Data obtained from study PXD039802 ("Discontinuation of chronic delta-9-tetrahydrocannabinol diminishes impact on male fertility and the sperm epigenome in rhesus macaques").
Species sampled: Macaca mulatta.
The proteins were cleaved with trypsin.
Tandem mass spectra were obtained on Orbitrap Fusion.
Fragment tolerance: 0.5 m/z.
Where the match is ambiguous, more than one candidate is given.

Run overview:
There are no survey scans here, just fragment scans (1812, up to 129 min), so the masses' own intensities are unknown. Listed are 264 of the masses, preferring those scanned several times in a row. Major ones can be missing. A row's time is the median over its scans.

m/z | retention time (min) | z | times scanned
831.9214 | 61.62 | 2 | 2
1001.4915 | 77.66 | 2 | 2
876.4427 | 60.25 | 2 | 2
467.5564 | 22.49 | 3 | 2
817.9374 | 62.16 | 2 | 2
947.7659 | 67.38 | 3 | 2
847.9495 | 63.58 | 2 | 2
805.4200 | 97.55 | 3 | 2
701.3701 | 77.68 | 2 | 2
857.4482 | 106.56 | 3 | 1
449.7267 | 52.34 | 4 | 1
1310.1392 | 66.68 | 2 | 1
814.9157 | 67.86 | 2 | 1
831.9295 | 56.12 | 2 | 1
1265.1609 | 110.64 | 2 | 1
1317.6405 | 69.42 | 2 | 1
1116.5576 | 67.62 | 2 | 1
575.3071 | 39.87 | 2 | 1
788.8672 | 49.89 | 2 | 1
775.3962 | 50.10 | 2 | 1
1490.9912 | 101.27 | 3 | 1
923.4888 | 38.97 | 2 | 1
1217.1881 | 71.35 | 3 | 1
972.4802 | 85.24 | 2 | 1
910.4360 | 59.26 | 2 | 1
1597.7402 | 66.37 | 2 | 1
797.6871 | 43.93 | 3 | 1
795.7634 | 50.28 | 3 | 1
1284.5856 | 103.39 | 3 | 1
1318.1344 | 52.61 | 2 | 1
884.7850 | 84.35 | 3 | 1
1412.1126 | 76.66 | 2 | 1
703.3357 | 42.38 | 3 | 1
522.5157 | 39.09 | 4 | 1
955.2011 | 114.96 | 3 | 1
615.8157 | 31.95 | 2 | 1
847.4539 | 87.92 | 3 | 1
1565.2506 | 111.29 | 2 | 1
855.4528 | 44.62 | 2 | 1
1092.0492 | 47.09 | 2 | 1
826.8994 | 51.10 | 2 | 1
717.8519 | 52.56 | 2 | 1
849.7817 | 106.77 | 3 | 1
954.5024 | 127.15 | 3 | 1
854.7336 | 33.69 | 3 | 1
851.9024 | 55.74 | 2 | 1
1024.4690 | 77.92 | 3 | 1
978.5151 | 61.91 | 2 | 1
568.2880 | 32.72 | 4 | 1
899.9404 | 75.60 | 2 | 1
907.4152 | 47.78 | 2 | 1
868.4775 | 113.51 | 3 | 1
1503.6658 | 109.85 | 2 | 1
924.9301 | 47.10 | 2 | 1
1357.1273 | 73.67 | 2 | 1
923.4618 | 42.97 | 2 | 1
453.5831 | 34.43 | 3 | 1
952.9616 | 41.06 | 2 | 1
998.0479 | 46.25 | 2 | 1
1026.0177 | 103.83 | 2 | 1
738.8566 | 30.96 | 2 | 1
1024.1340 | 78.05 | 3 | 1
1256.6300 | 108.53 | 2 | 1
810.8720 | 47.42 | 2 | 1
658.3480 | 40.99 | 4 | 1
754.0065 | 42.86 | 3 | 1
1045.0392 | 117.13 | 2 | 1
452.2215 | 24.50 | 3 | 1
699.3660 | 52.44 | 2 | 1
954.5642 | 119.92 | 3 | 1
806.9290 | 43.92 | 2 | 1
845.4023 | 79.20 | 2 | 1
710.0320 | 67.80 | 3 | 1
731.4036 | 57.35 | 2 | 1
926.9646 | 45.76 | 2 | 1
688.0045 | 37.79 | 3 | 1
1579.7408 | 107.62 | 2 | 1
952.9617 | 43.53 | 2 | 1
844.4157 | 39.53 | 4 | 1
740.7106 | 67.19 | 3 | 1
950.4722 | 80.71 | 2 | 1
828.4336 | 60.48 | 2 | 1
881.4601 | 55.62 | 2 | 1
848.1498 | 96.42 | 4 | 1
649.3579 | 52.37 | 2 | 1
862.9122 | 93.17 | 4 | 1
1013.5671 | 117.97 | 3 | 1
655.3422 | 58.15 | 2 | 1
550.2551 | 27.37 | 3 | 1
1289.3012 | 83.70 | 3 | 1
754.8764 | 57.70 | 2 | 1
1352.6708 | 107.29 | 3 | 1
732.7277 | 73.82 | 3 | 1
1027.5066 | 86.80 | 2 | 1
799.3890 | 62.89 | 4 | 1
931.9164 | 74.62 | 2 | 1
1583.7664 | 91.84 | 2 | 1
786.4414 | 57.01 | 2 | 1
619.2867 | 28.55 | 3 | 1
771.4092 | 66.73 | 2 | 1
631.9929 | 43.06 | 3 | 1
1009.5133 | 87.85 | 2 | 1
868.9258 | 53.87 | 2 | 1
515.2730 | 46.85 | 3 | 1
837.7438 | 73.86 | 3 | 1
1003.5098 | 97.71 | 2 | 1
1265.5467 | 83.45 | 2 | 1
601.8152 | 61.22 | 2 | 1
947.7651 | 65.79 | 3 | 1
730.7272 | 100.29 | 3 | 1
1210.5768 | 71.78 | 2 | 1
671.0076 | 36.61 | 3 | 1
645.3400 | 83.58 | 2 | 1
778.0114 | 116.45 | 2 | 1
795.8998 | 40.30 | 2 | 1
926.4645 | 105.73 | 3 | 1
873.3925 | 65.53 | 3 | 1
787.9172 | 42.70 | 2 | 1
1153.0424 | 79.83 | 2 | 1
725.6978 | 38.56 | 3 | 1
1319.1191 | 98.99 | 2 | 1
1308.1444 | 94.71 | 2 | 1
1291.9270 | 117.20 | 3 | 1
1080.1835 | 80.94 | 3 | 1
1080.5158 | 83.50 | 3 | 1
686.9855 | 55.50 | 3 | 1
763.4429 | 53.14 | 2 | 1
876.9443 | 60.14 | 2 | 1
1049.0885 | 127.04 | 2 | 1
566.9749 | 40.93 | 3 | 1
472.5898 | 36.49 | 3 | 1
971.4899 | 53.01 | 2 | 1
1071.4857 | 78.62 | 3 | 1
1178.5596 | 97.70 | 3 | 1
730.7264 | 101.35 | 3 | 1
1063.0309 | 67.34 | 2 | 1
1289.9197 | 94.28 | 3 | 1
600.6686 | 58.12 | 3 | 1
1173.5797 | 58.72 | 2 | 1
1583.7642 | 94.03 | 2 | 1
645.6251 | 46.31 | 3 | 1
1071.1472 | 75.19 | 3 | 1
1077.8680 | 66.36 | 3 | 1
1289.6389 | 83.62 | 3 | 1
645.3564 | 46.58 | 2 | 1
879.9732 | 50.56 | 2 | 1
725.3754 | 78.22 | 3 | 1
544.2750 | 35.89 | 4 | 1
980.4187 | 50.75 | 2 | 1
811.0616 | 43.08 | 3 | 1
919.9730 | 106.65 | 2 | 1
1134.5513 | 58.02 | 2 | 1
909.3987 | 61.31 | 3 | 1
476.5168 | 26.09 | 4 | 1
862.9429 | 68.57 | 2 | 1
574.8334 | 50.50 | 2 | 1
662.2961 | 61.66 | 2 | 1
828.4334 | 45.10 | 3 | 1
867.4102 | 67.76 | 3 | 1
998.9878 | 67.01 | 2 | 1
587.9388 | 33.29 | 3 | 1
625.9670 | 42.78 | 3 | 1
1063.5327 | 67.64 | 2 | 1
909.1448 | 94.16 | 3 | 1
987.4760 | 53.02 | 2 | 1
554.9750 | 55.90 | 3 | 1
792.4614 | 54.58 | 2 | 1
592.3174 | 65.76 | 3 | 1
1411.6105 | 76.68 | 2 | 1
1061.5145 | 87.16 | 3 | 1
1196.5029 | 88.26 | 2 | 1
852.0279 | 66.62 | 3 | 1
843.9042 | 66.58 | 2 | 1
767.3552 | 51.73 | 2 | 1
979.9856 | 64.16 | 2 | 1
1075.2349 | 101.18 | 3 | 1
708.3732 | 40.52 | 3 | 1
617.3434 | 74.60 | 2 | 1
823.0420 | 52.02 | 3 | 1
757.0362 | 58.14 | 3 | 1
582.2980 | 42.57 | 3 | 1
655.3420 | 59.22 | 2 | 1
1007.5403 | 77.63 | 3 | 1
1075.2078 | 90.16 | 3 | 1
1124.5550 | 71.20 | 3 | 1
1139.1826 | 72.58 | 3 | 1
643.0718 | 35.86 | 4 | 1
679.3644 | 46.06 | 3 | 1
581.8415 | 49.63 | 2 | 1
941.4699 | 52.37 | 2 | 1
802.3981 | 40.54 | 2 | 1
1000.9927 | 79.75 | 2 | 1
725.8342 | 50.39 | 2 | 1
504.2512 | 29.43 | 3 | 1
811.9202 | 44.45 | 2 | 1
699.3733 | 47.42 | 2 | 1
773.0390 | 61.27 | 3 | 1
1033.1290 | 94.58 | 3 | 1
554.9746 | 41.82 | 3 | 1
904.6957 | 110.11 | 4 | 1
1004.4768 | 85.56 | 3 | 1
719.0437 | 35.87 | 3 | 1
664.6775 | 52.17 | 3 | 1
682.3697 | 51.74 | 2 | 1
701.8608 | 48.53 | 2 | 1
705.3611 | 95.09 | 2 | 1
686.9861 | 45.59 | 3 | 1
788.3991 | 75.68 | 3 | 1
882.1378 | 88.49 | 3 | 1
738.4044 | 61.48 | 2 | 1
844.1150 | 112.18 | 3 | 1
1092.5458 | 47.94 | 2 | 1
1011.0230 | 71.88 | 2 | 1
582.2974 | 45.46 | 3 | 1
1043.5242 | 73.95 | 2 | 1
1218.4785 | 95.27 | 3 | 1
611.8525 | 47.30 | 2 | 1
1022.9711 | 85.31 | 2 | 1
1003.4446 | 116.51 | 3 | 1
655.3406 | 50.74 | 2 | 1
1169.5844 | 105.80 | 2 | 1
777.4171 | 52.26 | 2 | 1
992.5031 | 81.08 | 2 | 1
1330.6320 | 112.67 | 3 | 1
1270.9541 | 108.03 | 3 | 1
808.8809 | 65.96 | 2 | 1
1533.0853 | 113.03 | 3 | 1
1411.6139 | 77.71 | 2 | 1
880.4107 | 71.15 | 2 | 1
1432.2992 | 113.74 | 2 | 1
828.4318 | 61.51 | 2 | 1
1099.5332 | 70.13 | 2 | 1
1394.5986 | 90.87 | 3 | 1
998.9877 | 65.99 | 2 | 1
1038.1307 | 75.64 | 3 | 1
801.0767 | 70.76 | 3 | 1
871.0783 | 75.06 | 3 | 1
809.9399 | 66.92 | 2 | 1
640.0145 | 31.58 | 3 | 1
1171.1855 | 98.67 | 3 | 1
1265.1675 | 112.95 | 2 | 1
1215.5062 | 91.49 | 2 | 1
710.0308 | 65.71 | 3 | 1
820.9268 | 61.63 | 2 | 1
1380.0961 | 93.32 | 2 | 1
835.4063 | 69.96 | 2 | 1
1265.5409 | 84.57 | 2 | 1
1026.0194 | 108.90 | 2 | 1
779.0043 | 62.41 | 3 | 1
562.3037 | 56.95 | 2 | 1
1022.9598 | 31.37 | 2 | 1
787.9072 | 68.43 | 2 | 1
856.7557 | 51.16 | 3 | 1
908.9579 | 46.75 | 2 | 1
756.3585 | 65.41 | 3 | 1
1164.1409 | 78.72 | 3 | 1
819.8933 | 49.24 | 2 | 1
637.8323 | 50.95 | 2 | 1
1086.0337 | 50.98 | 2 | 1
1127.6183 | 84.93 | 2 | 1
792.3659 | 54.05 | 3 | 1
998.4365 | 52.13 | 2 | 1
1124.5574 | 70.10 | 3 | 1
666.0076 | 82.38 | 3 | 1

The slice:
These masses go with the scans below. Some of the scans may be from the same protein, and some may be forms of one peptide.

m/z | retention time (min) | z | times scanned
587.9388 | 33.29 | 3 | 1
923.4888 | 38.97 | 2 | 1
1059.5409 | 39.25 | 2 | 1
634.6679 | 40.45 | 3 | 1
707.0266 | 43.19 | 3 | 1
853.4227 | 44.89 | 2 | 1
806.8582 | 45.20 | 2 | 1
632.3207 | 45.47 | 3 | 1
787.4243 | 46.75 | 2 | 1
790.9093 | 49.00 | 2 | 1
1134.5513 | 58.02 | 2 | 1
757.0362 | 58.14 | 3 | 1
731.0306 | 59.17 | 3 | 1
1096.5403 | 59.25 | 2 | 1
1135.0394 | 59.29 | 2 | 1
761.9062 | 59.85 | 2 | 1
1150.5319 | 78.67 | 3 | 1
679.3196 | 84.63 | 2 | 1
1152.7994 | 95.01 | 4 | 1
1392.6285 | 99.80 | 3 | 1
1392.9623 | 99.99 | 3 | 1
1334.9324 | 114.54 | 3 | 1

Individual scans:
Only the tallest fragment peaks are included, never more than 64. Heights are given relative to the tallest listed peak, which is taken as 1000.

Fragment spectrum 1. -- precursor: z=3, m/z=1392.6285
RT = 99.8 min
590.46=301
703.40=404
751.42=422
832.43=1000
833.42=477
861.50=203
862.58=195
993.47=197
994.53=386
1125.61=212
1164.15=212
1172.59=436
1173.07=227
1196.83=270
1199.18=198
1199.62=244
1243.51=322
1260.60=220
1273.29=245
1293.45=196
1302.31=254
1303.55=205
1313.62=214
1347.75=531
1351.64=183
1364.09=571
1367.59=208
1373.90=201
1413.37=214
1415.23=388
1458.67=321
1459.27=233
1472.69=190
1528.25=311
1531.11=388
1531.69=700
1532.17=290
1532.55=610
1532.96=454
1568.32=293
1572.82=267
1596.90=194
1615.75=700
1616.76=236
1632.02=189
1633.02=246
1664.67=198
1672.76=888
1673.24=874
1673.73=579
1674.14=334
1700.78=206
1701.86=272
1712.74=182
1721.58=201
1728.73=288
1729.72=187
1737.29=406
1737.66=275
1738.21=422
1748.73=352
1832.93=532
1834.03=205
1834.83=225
Candidate: [TMTpro]-EGVIEPDTDSPQEMGDENAEITEEMMDQANDK[TMTpro]
P(correct): 0.90
Ions assigned: 590.46 is b3, 703.40 is b4, 751.42 is y4, 832.43 is b5, 833.42 is b5 13C, 861.50 is y5-H2O, 994.53 is y6, 1125.61 is y7, 1172.59 is y18++, 1260.60 is b9, 1347.75 is b10, 1367.59 is y9-H2O, 1415.23 is y22++, 1458.67 is y23++, 1572.82 is b12, 1615.75 is y11, 1616.76 is y11 13C, 1672.76 is y27++, 1701.86 is b13, 1728.73 is y12, 1729.72 is y12 13C, 1737.29 is y28++, 1748.73 is b29++, 1832.93 is b14, 1834.03 is b14 13C

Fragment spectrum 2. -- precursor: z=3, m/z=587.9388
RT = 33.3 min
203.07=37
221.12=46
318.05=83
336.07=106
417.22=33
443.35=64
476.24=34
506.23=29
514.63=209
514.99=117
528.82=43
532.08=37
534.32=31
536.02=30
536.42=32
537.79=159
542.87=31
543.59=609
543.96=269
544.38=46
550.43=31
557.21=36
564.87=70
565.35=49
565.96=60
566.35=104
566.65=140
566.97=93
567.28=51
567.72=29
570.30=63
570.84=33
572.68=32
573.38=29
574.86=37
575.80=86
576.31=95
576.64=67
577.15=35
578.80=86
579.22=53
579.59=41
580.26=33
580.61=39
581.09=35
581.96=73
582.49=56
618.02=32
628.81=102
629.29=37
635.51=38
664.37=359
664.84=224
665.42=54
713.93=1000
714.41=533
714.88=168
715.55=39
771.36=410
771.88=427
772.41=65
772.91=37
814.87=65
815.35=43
Candidate: [TMTpro]-HSEHAFDQAVDSD
P(correct): 0.99
Ions assigned: 221.12 is y2, 318.05 is y3-H2O, 336.07 is y3, 506.23 is y5, 514.63 is b11+++, 543.96 is y10-H2O++ or b12+++, 628.81 is b8++, 664.37 is b9++, 713.93 is b10++, 771.36 is b11++

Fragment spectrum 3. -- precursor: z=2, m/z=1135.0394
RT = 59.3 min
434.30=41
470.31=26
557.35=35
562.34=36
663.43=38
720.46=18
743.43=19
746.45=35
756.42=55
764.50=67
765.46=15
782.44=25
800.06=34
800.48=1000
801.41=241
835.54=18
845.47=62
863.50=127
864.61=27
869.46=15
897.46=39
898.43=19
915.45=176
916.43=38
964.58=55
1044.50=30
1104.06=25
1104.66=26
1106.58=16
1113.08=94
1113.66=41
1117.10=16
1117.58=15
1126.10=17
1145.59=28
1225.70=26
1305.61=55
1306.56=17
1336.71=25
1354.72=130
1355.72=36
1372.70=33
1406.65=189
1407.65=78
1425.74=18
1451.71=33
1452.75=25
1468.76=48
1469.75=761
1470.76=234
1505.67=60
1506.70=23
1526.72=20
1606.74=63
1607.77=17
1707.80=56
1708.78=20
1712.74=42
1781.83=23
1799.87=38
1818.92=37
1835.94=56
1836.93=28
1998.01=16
Candidate: [TMTpro]-EQTTVTC[Carbamidomethyl]TEN[Deamidated]GWSPTPR
P(correct): 0.99
Ions assigned: 434.30 is b1, 470.31 is y4, 557.35 is y5, 562.34 is b2, 663.43 is b3, 743.43 is y6, 746.45 is b4-H2O, 764.50 is b4, 765.46 is b4 13C, 782.44 is y7-H2O, 800.48 is y7, 801.41 is y7 13C, 835.54 is a5, 863.50 is b5, 864.61 is b5 13C, 897.46 is y8-H2O, 915.45 is y8, 916.43 is y8 13C, 964.58 is b6, 1044.50 is y9, 1106.58 is b7-H2O, 1145.59 is y10, 1225.70 is b8, 1305.61 is y11, 1306.56 is y11 13C, 1336.71 is b9-H2O, 1354.72 is b9, 1355.72 is b9 13C, 1406.65 is y12, 1407.65 is y12 13C, 1451.71 is b10-H2O, 1469.75 is b10, 1470.76 is b10 13C, 1505.67 is y13, 1506.70 is y13 13C, 1526.72 is b11, 1606.74 is y14, 1607.77 is y14 13C, 1707.80 is y15, 1708.78 is y15 13C, 1712.74 is b12, 1781.83 is b13-H2O, 1799.87 is b13, 1818.92 is y16-NH3, 1835.94 is y16, 1836.93 is y16 13C, 1998.01 is b15

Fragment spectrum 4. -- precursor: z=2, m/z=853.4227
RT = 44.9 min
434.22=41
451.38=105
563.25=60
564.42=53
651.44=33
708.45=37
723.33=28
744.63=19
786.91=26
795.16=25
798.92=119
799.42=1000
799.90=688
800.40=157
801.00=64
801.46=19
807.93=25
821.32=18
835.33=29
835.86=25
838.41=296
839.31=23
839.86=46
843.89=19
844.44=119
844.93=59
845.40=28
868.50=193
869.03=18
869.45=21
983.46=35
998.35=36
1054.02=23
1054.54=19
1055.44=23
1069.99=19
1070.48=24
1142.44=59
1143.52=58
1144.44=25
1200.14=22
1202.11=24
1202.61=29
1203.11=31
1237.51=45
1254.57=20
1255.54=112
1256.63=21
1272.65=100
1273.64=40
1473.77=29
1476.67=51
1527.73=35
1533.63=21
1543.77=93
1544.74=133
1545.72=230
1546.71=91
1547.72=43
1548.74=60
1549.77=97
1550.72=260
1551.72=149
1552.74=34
Candidate: [TMTpro]-EEC[Carbamidomethyl]DC[Carbamidomethyl]GSLK[TMTpro]
P(correct): 0.99
Ions assigned: 434.22 is b1, 451.38 is y1, 564.42 is y2, 651.44 is y3, 708.45 is y4, 723.33 is b3, 838.41 is b4, 839.31 is b4 13C, 844.44 is p-H2O++, 868.50 is y5, 983.46 is y6, 998.35 is b5, 1055.44 is b6, 1142.44 is b7, 1237.51 is b8-H2O, 1254.57 is y8-H2O, 1255.54 is b8, 1256.63 is b8 13C, 1272.65 is y8, 1273.64 is y8 13C

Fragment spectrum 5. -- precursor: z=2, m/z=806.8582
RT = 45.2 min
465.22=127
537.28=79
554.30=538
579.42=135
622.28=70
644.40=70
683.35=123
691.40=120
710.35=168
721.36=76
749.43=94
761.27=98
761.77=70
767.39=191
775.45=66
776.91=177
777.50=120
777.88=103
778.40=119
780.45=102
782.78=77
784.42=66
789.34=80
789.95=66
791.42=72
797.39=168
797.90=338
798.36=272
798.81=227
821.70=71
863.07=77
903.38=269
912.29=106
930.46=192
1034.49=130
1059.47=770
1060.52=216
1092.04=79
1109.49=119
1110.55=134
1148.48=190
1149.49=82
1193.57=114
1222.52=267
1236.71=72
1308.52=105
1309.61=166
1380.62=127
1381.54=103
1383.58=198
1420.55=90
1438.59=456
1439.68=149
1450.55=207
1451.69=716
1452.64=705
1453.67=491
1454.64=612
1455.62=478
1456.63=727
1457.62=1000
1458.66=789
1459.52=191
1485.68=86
Candidate: [TMTpro]-C[Carbamidomethyl]NMGYEYSER
P(correct): 0.99
Ions assigned: 465.22 is b1, 537.28 is y4-NH3, 554.30 is y4, 579.42 is b2, 683.35 is y5, 710.35 is b3, 749.43 is b4-H2O, 767.39 is b4, 797.90 is p-H2O++, 903.38 is y7, 930.46 is b5, 1034.49 is y8, 1059.47 is b6, 1060.52 is b6 13C, 1148.48 is y9, 1149.49 is y9 13C, 1222.52 is b7, 1309.61 is b8, 1420.55 is b9-H2O, 1438.59 is b9, 1439.68 is b9 13C

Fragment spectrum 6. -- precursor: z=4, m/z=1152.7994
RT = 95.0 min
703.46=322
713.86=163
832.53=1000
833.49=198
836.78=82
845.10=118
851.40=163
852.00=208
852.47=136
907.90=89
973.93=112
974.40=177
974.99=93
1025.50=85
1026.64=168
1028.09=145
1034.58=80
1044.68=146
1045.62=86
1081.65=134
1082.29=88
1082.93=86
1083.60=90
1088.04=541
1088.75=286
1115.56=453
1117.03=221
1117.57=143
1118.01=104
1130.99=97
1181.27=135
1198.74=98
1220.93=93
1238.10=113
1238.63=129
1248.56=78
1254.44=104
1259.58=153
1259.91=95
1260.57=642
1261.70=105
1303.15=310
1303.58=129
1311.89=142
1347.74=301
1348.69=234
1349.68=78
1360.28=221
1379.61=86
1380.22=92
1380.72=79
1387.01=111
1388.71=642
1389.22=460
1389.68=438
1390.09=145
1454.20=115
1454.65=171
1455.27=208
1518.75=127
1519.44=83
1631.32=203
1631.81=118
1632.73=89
Against scan 1, the neutral mass is about 432.30 Da heavier. Recurring here: that scan's b4, b5, b9 and b10. Moved by the same mass, divided by the ion's charge: that scan's y18++ to 1388.71 (y19++ here), y22++ to 1631.32 (y23++ here).
Candidate: [TMTpro]-EGVIEPDTDSPQEMGDENAEITEEMMDQANDK[TMTpro]K[TMTpro]
P(correct): 0.90
Ions assigned: 703.46 is b4, 832.53 is b5, 833.49 is b5 13C, 845.10 is y9++, 1044.68 is b7, 1045.62 is b7 13C, 1088.04 is y23+++, 1115.56 is b18-H2O++, 1181.27 is y15++, 1238.10 is y16++, 1260.57 is b9, 1261.70 is b9 13C, 1311.89 is y6, 1347.74 is b10, 1348.69 is b10 13C, 1360.28 is y18++, 1388.71 is y19++, 1454.20 is y20++, 1518.75 is y21++, 1631.32 is y23++

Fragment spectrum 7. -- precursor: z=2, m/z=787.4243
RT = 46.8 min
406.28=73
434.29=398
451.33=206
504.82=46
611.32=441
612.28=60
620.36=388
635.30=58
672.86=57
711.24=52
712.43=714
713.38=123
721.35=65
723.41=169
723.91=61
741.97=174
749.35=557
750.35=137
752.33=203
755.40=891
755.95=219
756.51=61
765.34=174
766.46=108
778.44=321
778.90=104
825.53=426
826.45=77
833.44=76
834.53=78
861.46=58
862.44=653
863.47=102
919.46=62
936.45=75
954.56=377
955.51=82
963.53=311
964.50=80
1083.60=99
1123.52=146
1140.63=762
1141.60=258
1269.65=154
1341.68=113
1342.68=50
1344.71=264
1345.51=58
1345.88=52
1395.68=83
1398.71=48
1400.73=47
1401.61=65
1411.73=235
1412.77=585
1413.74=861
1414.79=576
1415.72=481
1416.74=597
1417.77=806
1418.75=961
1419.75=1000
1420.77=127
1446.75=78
Candidate: [TMTpro]-EGEEITC[Carbamidomethyl]K[TMTpro]
P(correct): 0.99
Ions assigned: 406.28 is a1, 434.29 is b1, 451.33 is y1, 611.32 is y2, 612.28 is y2 13C, 620.36 is b3, 712.43 is y3, 713.38 is y3 13C, 721.35 is a4, 749.35 is b4, 750.35 is b4 13C, 778.44 is p-H2O++, 825.53 is y4, 826.45 is y4 13C, 834.53 is a5, 862.44 is b5, 863.47 is b5 13C, 936.45 is y5-H2O, 954.56 is y5, 955.51 is y5 13C, 963.53 is b6, 964.50 is b6 13C, 1083.60 is y6, 1123.52 is b7, 1140.63 is y7, 1141.60 is y7 13C

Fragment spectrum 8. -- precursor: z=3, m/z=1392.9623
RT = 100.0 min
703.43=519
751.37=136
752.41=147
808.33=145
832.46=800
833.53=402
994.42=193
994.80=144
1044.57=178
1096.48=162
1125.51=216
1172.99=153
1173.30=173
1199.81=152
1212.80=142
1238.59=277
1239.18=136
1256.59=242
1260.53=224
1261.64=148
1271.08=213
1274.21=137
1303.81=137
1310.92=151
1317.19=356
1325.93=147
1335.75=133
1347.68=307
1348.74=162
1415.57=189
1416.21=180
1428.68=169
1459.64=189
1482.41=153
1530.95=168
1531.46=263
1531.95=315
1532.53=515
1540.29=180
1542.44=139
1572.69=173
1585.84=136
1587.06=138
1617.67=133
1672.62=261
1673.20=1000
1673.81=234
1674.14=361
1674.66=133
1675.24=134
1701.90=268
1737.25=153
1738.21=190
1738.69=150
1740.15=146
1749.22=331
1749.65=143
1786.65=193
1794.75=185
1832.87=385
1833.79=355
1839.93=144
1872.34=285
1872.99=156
Against scan 1, this peptide measures about 1.00 Da heavier. The peaks in common include that scan's b13, b14, b29++, y4, y6, y7, y22++ and y27++.
Candidate: [TMTpro]-EGVIEPDTDSPQEMGDEN[Deamidated]AEITEEMMDQANDK[TMTpro]
P(correct): 0.60
Competing matches: [TMTpro]-EGVIEPDTDSPQEMGDENAEITEEMMDQANDK[TMTpro] via the M+1 peak [0.20]; anything else [0.20]
The 1 Da shift has two readings: isotope or deamidation.
Ions assigned under the best match: 703.43 is b4, 751.37 is y4, 808.33 is y11++, 832.46 is b5, 833.53 is b5 13C, 994.42 is y6, 1044.57 is b7, 1125.51 is y7, 1173.30 is y18++, 1238.59 is y19++ or y8-H2O, 1256.59 is y8, 1260.53 is b9, 1261.64 is b9 13C, 1347.68 is b10, 1348.74 is b10 13C, 1415.57 is y22++, 1572.69 is b12, 1673.20 is y27++, 1701.90 is b13, 1738.21 is y28++, 1749.22 is b29++, 1794.75 is y29++, 1832.87 is b14, 1833.79 is b14 13C, 1872.34 is y31++

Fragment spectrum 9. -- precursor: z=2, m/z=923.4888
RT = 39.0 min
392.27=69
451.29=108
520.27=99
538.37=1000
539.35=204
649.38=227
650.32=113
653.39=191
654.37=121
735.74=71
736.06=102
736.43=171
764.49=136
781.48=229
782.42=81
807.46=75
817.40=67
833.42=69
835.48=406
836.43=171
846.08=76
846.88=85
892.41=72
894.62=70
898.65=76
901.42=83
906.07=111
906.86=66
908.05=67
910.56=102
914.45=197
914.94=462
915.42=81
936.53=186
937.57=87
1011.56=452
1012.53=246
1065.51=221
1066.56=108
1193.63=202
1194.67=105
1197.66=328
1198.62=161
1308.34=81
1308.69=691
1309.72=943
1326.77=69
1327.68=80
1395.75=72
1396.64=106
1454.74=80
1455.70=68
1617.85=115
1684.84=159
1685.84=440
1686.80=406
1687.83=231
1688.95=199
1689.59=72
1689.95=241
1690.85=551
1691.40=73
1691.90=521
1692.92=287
Candidate: [TMTpro]-SQESVTEQDSK[TMTpro]
P(correct): 0.99
Ions assigned: 392.27 is b1, 451.29 is y1, 520.27 is b2, 538.37 is y2, 539.35 is y2 13C, 649.38 is b3, 650.32 is b3 13C, 653.39 is y3, 736.43 is b4, 764.49 is y4-NH3, 781.48 is y4, 782.42 is y4 13C, 807.46 is a5, 817.40 is b5-H2O, 835.48 is b5, 836.43 is b5 13C, 892.41 is y5-H2O, 910.56 is y5, 914.94 is p-H2O++, 936.53 is b6, 937.57 is b6 13C, 1011.56 is y6, 1012.53 is y6 13C, 1065.51 is b7, 1066.56 is b7 13C, 1193.63 is b8, 1194.67 is b8 13C, 1197.66 is y8, 1198.62 is y8 13C, 1308.69 is b9, 1309.72 is y9-NH3, 1326.77 is y9, 1395.75 is b10, 1454.74 is y10, 1455.70 is y10 13C

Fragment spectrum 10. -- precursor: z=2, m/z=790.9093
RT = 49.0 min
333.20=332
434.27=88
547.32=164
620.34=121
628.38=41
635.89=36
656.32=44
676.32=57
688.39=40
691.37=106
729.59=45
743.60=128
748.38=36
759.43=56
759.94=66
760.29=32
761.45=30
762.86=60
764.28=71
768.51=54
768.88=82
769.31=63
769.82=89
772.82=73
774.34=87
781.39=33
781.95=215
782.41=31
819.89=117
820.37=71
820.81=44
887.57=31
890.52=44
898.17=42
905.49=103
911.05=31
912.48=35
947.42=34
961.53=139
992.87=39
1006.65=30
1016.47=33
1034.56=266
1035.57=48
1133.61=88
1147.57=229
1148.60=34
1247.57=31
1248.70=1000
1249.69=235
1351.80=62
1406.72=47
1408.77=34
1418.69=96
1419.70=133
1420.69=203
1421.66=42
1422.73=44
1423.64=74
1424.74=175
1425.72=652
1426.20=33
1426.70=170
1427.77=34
Candidate: [TMTpro]-EGEATLEVDGTR
P(correct): 0.99
Ions assigned: 333.20 is y3, 434.27 is b1, 547.32 is y5, 620.34 is b3, 676.32 is y6, 691.37 is b4, 774.34 is b5-H2O, 781.95 is p-H2O++, 887.57 is b6-H2O, 890.52 is y8, 905.49 is b6, 961.53 is y9, 1016.47 is b7-H2O, 1034.56 is b7, 1035.57 is b7 13C, 1133.61 is b8, 1147.57 is y11, 1148.60 is y11 13C, 1248.70 is b9, 1249.69 is b9 13C, 1406.72 is b11

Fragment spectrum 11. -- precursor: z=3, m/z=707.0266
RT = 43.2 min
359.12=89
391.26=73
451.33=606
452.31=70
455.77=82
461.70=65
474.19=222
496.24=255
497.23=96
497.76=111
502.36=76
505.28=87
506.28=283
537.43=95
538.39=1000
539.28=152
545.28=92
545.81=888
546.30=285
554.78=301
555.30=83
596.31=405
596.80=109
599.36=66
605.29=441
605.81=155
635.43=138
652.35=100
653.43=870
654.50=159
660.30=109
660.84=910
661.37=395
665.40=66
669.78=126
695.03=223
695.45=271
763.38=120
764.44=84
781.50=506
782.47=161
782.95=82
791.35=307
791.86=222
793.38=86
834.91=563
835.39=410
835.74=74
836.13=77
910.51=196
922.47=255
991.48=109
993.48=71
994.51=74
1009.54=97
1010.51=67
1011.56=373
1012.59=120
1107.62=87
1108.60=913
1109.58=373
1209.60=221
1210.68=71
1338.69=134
Against scan 9, this peptide measures about 273.09 Da heavier. Shared peaks include that scan's y1, y2, y3, y4, y5 and y6. Shifted by that mass: scan 9's b1 to 665.40 (b4 here), b2 to 793.38 (b5 here), b3 to 922.47 (b6 here), b4 to 1009.54 (b7 here), b5 to 1108.60 (b8 here).
Candidate: [TMTpro]-TGN[Deamidated]SQESVTEQDSK[TMTpro]
P(correct): 0.80
Competing matches: [TMTpro]-TGNSQ[Deamidated]ESVTEQDSK[TMTpro] [0.10]
Same sequence; the site is what is uncertain.
Ions assigned under the best match: 391.26 is y4++, 451.33 is y1, 452.31 is y1 13C, 455.77 is y5++, 461.70 is b6++, 496.24 is b7-H2O++, 505.28 is b7++, 506.28 is y6++, 538.39 is y2, 539.28 is y2 13C, 545.81 is b8-H2O++, 554.78 is b8++, 596.31 is b9-H2O++, 599.36 is y8++, 605.29 is b9++, 635.43 is y3-H2O, 653.43 is y3, 654.50 is y3 13C, 660.84 is b10-H2O++, 665.40 is b4, 669.78 is b10++, 781.50 is y4, 782.47 is y4 13C, 791.35 is b12++, 793.38 is b5, 834.91 is b13++, 910.51 is y5, 922.47 is b6, 991.48 is b7-H2O, 993.48 is y6-H2O, 994.51 is y6-NH3, 1009.54 is b7, 1010.51 is b7 13C, 1011.56 is y6, 1012.59 is y6 13C, 1108.60 is b8, 1109.58 is b8 13C, 1209.60 is b9, 1210.68 is b9 13C, 1338.69 is b10

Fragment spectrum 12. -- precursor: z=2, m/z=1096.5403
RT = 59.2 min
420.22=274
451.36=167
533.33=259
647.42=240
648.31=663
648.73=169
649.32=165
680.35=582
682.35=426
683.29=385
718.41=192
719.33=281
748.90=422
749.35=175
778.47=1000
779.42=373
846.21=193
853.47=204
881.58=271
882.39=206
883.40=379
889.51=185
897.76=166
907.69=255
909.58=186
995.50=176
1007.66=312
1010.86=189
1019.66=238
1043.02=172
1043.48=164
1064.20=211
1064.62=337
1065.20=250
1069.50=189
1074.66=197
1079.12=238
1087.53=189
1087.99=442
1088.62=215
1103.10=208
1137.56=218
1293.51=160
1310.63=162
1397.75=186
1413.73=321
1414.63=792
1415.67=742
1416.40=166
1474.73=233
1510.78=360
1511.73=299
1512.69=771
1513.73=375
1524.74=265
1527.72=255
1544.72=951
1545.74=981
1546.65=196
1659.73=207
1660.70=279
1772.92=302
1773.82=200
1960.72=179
Candidate: [TMTpro]-DIN[Deamidated]AYNC[Carbamidomethyl]EEPTEK[TMTpro]
P(correct): 0.95
Ions assigned: 420.22 is b1, 451.36 is y1, 533.33 is b2, 648.31 is b3, 719.33 is b4, 778.47 is y4, 779.42 is y4 13C, 889.51 is y5-H2O, 907.69 is y5, 1087.99 is p-H2O++, 1293.51 is y8-NH3, 1310.63 is y8, 1414.63 is b9, 1415.67 is b9 13C, 1527.72 is y10-NH3, 1544.72 is y10, 1545.74 is y10 13C, 1659.73 is y11, 1772.92 is y12, 1773.82 is y12 13C

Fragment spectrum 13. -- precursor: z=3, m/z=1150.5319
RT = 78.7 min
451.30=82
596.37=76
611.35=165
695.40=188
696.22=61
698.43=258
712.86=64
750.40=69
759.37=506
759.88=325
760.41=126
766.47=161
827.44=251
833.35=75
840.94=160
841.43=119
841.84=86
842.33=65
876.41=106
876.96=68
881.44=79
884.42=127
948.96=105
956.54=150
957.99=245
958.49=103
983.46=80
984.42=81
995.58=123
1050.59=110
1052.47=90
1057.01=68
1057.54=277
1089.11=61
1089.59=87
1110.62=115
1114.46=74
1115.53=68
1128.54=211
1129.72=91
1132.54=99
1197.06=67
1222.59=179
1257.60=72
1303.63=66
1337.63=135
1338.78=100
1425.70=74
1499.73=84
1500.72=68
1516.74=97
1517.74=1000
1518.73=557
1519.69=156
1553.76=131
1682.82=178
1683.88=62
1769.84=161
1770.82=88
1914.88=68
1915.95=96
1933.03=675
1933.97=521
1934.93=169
Candidate: [TMTpro]-EGAEAAGAAREGSEDPAGGAAGWAAGGGAGC[Carbamidomethyl]SRGR via the M+1 peak
P(correct): 0.55
Competing matches: anything else [0.45]
Ions assigned: 759.37 is y17++, 833.35 is b6, 1222.59 is b24++

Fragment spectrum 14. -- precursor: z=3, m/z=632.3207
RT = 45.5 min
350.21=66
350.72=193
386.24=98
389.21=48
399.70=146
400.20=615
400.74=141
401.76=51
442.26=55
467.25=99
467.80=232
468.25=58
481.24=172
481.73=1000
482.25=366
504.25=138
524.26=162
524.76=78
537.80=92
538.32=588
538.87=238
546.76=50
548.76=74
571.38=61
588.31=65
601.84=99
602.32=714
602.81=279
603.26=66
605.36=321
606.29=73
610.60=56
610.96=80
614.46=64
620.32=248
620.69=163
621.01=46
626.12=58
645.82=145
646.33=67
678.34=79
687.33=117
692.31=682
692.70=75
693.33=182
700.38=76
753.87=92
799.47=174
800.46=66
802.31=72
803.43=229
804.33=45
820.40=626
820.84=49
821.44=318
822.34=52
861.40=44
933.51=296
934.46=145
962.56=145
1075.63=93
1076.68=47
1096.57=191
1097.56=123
Candidate: [TMTpro]-HEQ[Deamidated]VYIQSTDVDR
P(correct): 0.98
Ions assigned: 350.72 is b3++, 389.21 is y3, 400.20 is b4++, 442.26 is b1, 467.25 is y8++, 481.73 is b5++, 504.25 is y4, 538.32 is b6++, 548.76 is y9++, 571.38 is b2, 588.31 is y5-NH3, 602.32 is b7++, 605.36 is y5, 606.29 is y5 13C, 645.82 is b8++, 692.31 is y6, 700.38 is b3, 753.87 is b10++, 799.47 is b4, 800.46 is b4 13C, 803.43 is b11++ or y7-NH3, 820.40 is y7, 933.51 is y8, 934.46 is y8 13C, 962.56 is b5, 1075.63 is b6, 1076.68 is b6 13C, 1096.57 is y9, 1097.56 is y9 13C

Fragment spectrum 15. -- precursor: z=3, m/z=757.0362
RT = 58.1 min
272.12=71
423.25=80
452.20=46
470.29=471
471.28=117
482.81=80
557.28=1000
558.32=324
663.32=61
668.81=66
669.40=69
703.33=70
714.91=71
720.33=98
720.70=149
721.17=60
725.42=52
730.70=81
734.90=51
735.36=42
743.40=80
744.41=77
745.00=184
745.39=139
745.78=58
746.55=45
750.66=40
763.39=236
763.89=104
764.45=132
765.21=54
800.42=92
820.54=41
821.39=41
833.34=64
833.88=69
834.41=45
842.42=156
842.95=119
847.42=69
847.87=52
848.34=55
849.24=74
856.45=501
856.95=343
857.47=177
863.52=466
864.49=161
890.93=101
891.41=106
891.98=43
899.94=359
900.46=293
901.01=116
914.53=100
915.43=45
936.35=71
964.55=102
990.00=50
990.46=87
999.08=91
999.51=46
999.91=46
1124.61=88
Candidate: [TMTpro]-EQTTVTC[Carbamidomethyl]TENGWSPTPR via the M+1 peak
P(correct): 0.99
Ions assigned: 272.12 is y2, 452.20 is y4-H2O, 470.29 is y4, 471.28 is y4 13C, 557.28 is y5, 558.32 is y5 13C, 663.32 is b3, 668.81 is b9-H2O++, 703.33 is y12++, 725.42 is y6-H2O, 734.90 is b10++, 743.40 is y6, 763.39 is b11++, 800.42 is y7, 847.42 is b12-H2O++, 856.45 is b12++, 863.52 is b5, 864.49 is b5 13C, 890.93 is b13-H2O++, 899.94 is b13++, 914.53 is y8, 915.43 is y8 13C, 964.55 is b6, 990.00 is b15-H2O++, 999.08 is b15++, 1124.61 is b7

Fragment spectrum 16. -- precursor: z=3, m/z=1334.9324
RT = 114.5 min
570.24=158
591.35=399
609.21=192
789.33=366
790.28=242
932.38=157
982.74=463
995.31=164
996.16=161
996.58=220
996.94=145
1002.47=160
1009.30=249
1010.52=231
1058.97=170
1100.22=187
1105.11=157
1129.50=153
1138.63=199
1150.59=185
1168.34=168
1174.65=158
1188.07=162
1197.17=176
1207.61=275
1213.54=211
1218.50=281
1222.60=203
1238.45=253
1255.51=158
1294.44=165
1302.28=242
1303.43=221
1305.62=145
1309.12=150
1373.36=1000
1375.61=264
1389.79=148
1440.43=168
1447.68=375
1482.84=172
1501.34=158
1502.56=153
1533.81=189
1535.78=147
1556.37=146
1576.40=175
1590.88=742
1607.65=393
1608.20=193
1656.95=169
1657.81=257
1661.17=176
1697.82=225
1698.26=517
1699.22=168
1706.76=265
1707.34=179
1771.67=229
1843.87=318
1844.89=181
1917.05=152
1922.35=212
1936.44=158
Candidate: [TMTpro]-NGDGFVDQDEYIADMFSHEENGPEPDWVLSER via the M+1 peak
P(correct): 0.50
Competing matches: anything else [0.50]
Ions assigned: 591.35 is b3, 789.33 is y6, 790.28 is y6 13C, 1105.11 is b17++, 1238.45 is b19++, 1375.61 is y23++, 1501.34 is b24++, 1607.65 is b26++, 1657.81 is b12, 1843.87 is b14, 1844.89 is b14 13C

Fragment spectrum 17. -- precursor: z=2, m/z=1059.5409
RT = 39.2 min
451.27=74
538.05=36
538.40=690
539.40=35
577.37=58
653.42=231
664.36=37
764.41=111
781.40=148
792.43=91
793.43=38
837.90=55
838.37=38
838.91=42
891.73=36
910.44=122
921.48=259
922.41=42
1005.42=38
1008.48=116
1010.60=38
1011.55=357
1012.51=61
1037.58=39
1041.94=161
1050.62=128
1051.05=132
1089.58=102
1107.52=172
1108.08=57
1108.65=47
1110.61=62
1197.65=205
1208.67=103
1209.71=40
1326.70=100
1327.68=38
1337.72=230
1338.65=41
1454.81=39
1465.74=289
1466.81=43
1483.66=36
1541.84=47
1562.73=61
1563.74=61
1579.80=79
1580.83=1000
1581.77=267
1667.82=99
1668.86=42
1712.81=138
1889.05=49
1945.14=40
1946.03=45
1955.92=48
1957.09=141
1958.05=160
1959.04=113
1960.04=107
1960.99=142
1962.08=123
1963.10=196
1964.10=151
Relative to scan 9, the neutral mass is about 272.10 Da heavier. The peaks in common include that scan's y2, y3, y4, y5, y6, y8, y9 and y10. Shifted by that mass: scan 9's b1 to 664.36 (b4 here), b2 to 792.43 (b5 here), b3 to 921.48 (b6 here), b4 to 1008.48 (b7 here), b5 to 1107.52 (b8 here).
Candidate: [TMTpro]-TGNSQESVTEQDSK[TMTpro]
P(correct): 0.99
Ions assigned: 451.27 is y1, 538.40 is y2, 539.40 is y2 13C, 577.37 is b3, 653.42 is y3, 664.36 is b4, 764.41 is a5 or y4-NH3, 781.40 is y4, 792.43 is b5, 793.43 is b5 13C, 910.44 is y5, 921.48 is b6, 922.41 is b6 13C, 1008.48 is b7, 1011.55 is y6, 1012.51 is y6 13C, 1050.62 is p-H2O++, 1089.58 is b8-H2O, 1107.52 is b8, 1110.61 is y7, 1197.65 is y8, 1208.67 is b9, 1209.71 is b9 13C, 1326.70 is y9, 1327.68 is y9 13C, 1337.72 is b10, 1338.65 is b10 13C, 1454.81 is y10, 1465.74 is b11, 1466.81 is b11 13C, 1541.84 is y11, 1562.73 is b12-H2O, 1580.83 is b12, 1581.77 is b12 13C, 1667.82 is b13, 1668.86 is b13 13C, 1712.81 is y13

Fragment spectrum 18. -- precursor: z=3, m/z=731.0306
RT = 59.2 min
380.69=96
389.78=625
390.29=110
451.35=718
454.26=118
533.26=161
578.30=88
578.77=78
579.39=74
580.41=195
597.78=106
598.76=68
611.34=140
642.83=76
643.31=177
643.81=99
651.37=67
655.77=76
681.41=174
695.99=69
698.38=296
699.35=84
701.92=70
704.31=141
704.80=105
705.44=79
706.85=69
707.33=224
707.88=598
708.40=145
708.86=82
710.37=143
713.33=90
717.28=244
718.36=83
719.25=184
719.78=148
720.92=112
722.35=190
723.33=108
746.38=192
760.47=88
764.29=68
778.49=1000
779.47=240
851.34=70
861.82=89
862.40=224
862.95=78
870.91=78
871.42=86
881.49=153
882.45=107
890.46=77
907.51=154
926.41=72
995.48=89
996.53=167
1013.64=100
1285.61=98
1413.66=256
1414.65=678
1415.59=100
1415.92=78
Against scan 12, the neutral mass is about 1.00 Da lighter. Recurring here: that scan's b2, y1, y4 and y5.
Candidate: [TMTpro]-DINAYNC[Carbamidomethyl]EEPTEK[TMTpro]
P(correct): 0.99
Ions assigned: 389.78 is y4++, 451.35 is y1, 454.26 is y5++, 533.26 is b2, 578.30 is b7++, 580.41 is y2, 642.83 is b8++, 655.77 is y8++, 681.41 is y3, 698.38 is b9-H2O++, 707.33 is b9++, 760.47 is y4-H2O, 778.49 is y4, 779.47 is y4 13C, 870.91 is b12++, 881.49 is b5, 882.45 is b5 13C, 890.46 is y5-NH3, 907.51 is y5, 995.48 is b6, 1413.66 is b9

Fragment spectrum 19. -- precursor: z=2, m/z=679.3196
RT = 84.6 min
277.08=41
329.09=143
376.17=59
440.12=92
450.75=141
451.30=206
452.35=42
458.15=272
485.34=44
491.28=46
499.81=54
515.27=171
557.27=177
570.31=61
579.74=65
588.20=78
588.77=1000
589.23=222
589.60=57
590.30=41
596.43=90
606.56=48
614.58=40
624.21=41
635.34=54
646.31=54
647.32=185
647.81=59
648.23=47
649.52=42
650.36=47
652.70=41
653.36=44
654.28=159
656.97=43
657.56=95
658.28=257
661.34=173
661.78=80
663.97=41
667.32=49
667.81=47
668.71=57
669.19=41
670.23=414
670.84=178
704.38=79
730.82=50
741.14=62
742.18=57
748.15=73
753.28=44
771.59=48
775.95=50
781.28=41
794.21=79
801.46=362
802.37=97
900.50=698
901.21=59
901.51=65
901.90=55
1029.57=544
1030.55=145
Candidate: [TMTpro]-GEYFVEM[Oxidation]Y
P(correct): 0.99
Ions assigned: 329.09 is y2, 440.12 is y3-H2O, 458.15 is y3, 491.28 is b2, 557.27 is y4, 654.28 is b3, 670.23 is p-H2O++, 704.38 is y5, 801.46 is b4, 802.37 is b4 13C, 900.50 is b5, 1029.57 is b6, 1030.55 is b6 13C

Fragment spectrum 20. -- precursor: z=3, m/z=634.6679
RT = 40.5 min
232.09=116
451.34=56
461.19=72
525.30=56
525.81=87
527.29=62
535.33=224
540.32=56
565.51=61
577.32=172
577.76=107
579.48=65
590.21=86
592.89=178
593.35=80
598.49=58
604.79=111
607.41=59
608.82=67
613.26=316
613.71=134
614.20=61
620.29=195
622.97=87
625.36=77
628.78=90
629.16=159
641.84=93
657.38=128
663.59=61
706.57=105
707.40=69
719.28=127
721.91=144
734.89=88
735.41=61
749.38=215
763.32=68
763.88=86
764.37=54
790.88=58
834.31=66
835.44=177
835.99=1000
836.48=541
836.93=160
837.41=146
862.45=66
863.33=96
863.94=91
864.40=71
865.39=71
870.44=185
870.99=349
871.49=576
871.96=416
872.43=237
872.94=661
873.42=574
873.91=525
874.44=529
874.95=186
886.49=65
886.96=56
Compared with scan 7, the neutral mass is about 328.15 Da heavier. Shared peaks include that scan's b3, b4 and b5.
Candidate: [TMTpro]-EGEEITC[Carbamidomethyl]K[TMTpro]DGR
P(correct): 0.99
Ions assigned: 232.09 is y2, 577.32 is y7++, 620.29 is b3, 628.78 is p-H2O+++, 641.84 is y8++, 706.57 is y9++, 734.89 is y10++, 749.38 is b4, 835.99 is b9++, 862.45 is b5

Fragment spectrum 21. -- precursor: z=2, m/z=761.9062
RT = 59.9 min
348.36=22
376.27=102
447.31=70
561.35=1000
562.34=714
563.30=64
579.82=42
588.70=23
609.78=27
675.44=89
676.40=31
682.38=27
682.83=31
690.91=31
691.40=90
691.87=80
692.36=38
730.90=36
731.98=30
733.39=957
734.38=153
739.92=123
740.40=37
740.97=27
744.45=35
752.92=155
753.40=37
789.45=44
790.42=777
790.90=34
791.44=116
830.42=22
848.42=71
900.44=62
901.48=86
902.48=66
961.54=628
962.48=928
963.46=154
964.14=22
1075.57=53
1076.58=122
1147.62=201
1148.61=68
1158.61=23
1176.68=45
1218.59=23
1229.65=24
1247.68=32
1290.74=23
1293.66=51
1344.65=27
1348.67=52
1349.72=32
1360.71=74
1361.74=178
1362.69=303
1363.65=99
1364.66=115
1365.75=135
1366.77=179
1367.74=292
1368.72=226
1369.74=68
Candidate: [TMTpro]-AADLDGDLTATR
P(correct): 0.99
Ions assigned: 348.36 is a1, 376.27 is b1, 447.31 is b2, 561.35 is y5, 675.44 is b4, 733.39 is y7, 734.38 is y7 13C, 752.92 is p-H2O++, 790.42 is b5, 830.42 is y8-H2O, 848.42 is y8, 961.54 is y9, 962.48 is b7, 963.46 is b7 13C, 1075.57 is b8, 1076.58 is y10, 1147.62 is y11, 1158.61 is b9-H2O, 1176.68 is b9, 1229.65 is b10-H2O, 1247.68 is b10, 1348.67 is b11, 1349.72 is b11 13C

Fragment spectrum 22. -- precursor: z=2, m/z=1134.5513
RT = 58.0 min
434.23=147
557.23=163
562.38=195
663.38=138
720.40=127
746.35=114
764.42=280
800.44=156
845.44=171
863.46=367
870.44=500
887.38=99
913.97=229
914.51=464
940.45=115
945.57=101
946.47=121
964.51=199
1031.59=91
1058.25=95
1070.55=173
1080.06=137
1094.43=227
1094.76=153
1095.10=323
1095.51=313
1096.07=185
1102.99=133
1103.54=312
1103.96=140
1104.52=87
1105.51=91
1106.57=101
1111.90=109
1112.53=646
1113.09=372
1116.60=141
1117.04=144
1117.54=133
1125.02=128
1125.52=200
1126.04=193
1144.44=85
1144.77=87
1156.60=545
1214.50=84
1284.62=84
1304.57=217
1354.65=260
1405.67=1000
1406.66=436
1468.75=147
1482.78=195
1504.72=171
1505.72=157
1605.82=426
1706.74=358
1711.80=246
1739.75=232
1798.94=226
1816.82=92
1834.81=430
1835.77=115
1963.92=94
Compared with scan 3, the neutral mass is about 0.98 Da lighter. Shared peaks include that scan's b2, b3, b4, b5, b6, b9, y5 and y7.
Candidate: [TMTpro]-EQTTVTC[Carbamidomethyl]TENGWSPTPR
P(correct): 0.99
Ions assigned: 434.23 is b1, 557.23 is y5, 562.38 is b2, 663.38 is b3, 746.35 is b4-H2O, 764.42 is b4, 800.44 is y7, 845.44 is b5-H2O, 863.46 is b5, 914.51 is y8, 946.47 is b6-H2O, 964.51 is b6, 1106.57 is b7-H2O, 1125.52 is p-H2O++, 1144.44 is y10, 1304.57 is y11, 1354.65 is b9, 1405.67 is y12, 1406.66 is y12 13C, 1468.75 is b10, 1504.72 is y13, 1505.72 is y13 13C, 1605.82 is y14, 1706.74 is y15, 1711.80 is b12, 1798.94 is b13, 1816.82 is y16-H2O, 1834.81 is y16, 1835.77 is y16 13C

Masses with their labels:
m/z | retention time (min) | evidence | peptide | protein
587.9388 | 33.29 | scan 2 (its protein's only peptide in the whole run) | [TMTpro]-HSEHAFDQAVDSD | ENTPD3 (rests on one peptide)
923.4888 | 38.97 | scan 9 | [TMTpro]-SQESVTEQDSK[TMTpro] | IGKC
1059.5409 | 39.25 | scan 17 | [TMTpro]-TGNSQESVTEQDSK[TMTpro] | IGKC
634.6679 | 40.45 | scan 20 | [TMTpro]-EGEEITC[Carbamidomethyl]K[TMTpro]DGR | CFH
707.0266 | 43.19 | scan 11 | [TMTpro]-TGN[Deamidated]SQESVTEQDSK[TMTpro] (site uncertain) | IGKC
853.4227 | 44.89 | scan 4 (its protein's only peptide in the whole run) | [TMTpro]-EEC[Carbamidomethyl]DC[Carbamidomethyl]GSLK[TMTpro] | Disintegrin and metalloproteinase domain-containing protein 20-like (A0A5F8A3L0) (rests on one peptide)
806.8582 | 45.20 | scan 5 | [TMTpro]-C[Carbamidomethyl]NMGYEYSER | CFH
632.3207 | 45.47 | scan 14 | [TMTpro]-HEQ[Deamidated]VYIQSTDVDR | ACP3
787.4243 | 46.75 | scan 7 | [TMTpro]-EGEEITC[Carbamidomethyl]K[TMTpro] | CFH
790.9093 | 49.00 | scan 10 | [TMTpro]-EGEATLEVDGTR | GAS6
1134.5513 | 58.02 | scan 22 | [TMTpro]-EQTTVTC[Carbamidomethyl]TENGWSPTPR | CFH
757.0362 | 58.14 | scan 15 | [TMTpro]-EQTTVTC[Carbamidomethyl]TENGWSPTPR via the M+1 peak | CFH
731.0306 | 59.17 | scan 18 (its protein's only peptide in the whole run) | [TMTpro]-DINAYNC[Carbamidomethyl]EEPTEK[TMTpro] | PRDX6 (rests on one peptide)
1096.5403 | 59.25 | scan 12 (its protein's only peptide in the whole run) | [TMTpro]-DIN[Deamidated]AYNC[Carbamidomethyl]EEPTEK[TMTpro] | PRDX6 (rests on one peptide)
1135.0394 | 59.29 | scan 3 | [TMTpro]-EQTTVTC[Carbamidomethyl]TEN[Deamidated]GWSPTPR | CFH
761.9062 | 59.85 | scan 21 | [TMTpro]-AADLDGDLTATR | RCN1
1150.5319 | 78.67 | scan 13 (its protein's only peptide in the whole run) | [TMTpro]-EGAEAAGAAREGSEDPAGGAAGWAAGGGAGC[Carbamidomethyl]SRGR via the M+1 peak (uncertain) | a variant or close relative of FBP1, if the peptide is right (rests on one peptide)
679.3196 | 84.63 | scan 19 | [TMTpro]-GEYFVEM[Oxidation]Y | ACP3
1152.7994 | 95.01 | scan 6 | [TMTpro]-EGVIEPDTDSPQEMGDENAEITEEMMDQANDK[TMTpro]K[TMTpro] | STI1 domain-containing protein (G7N3X8)
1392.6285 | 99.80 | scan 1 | [TMTpro]-EGVIEPDTDSPQEMGDENAEITEEMMDQANDK[TMTpro] | STI1 domain-containing protein (G7N3X8)
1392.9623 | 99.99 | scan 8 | [TMTpro]-EGVIEPDTDSPQEMGDEN[Deamidated]AEITEEMMDQANDK[TMTpro] (uncertain) | STI1 domain-containing protein (G7N3X8), if the peptide is right
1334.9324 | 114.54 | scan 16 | [TMTpro]-NGDGFVDQDEYIADMFSHEENGPEPDWVLSER via the M+1 peak (only a guess) | RCN1, if the peptide is right

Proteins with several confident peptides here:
- Scans 1 and 6: 2 peptides of STI1 domain-containing protein (EGK_03075, G7N3X8). These scans cover residues 86-118 of its 371 residues. Scan 8 may belong here too.
- Scans 3, 5, 7, 15, 20 and 22: 4 peptides of Complement factor H (CFH, H9H3P6). These scans cover residues 237-246, 425-441 and 847-857 of its 1235 residues.
- Scans 9, 11 and 17: 2 peptides of IGKC*02 (IGKC, A0AA48P8U3). These scans cover residues 48-61 of its 106 residues.
- Scans 14 and 19: 2 peptides of acid phosphatase (ACP3, F7FVP6). These scans cover residues 99-111 and 323-330 of its 418 residues.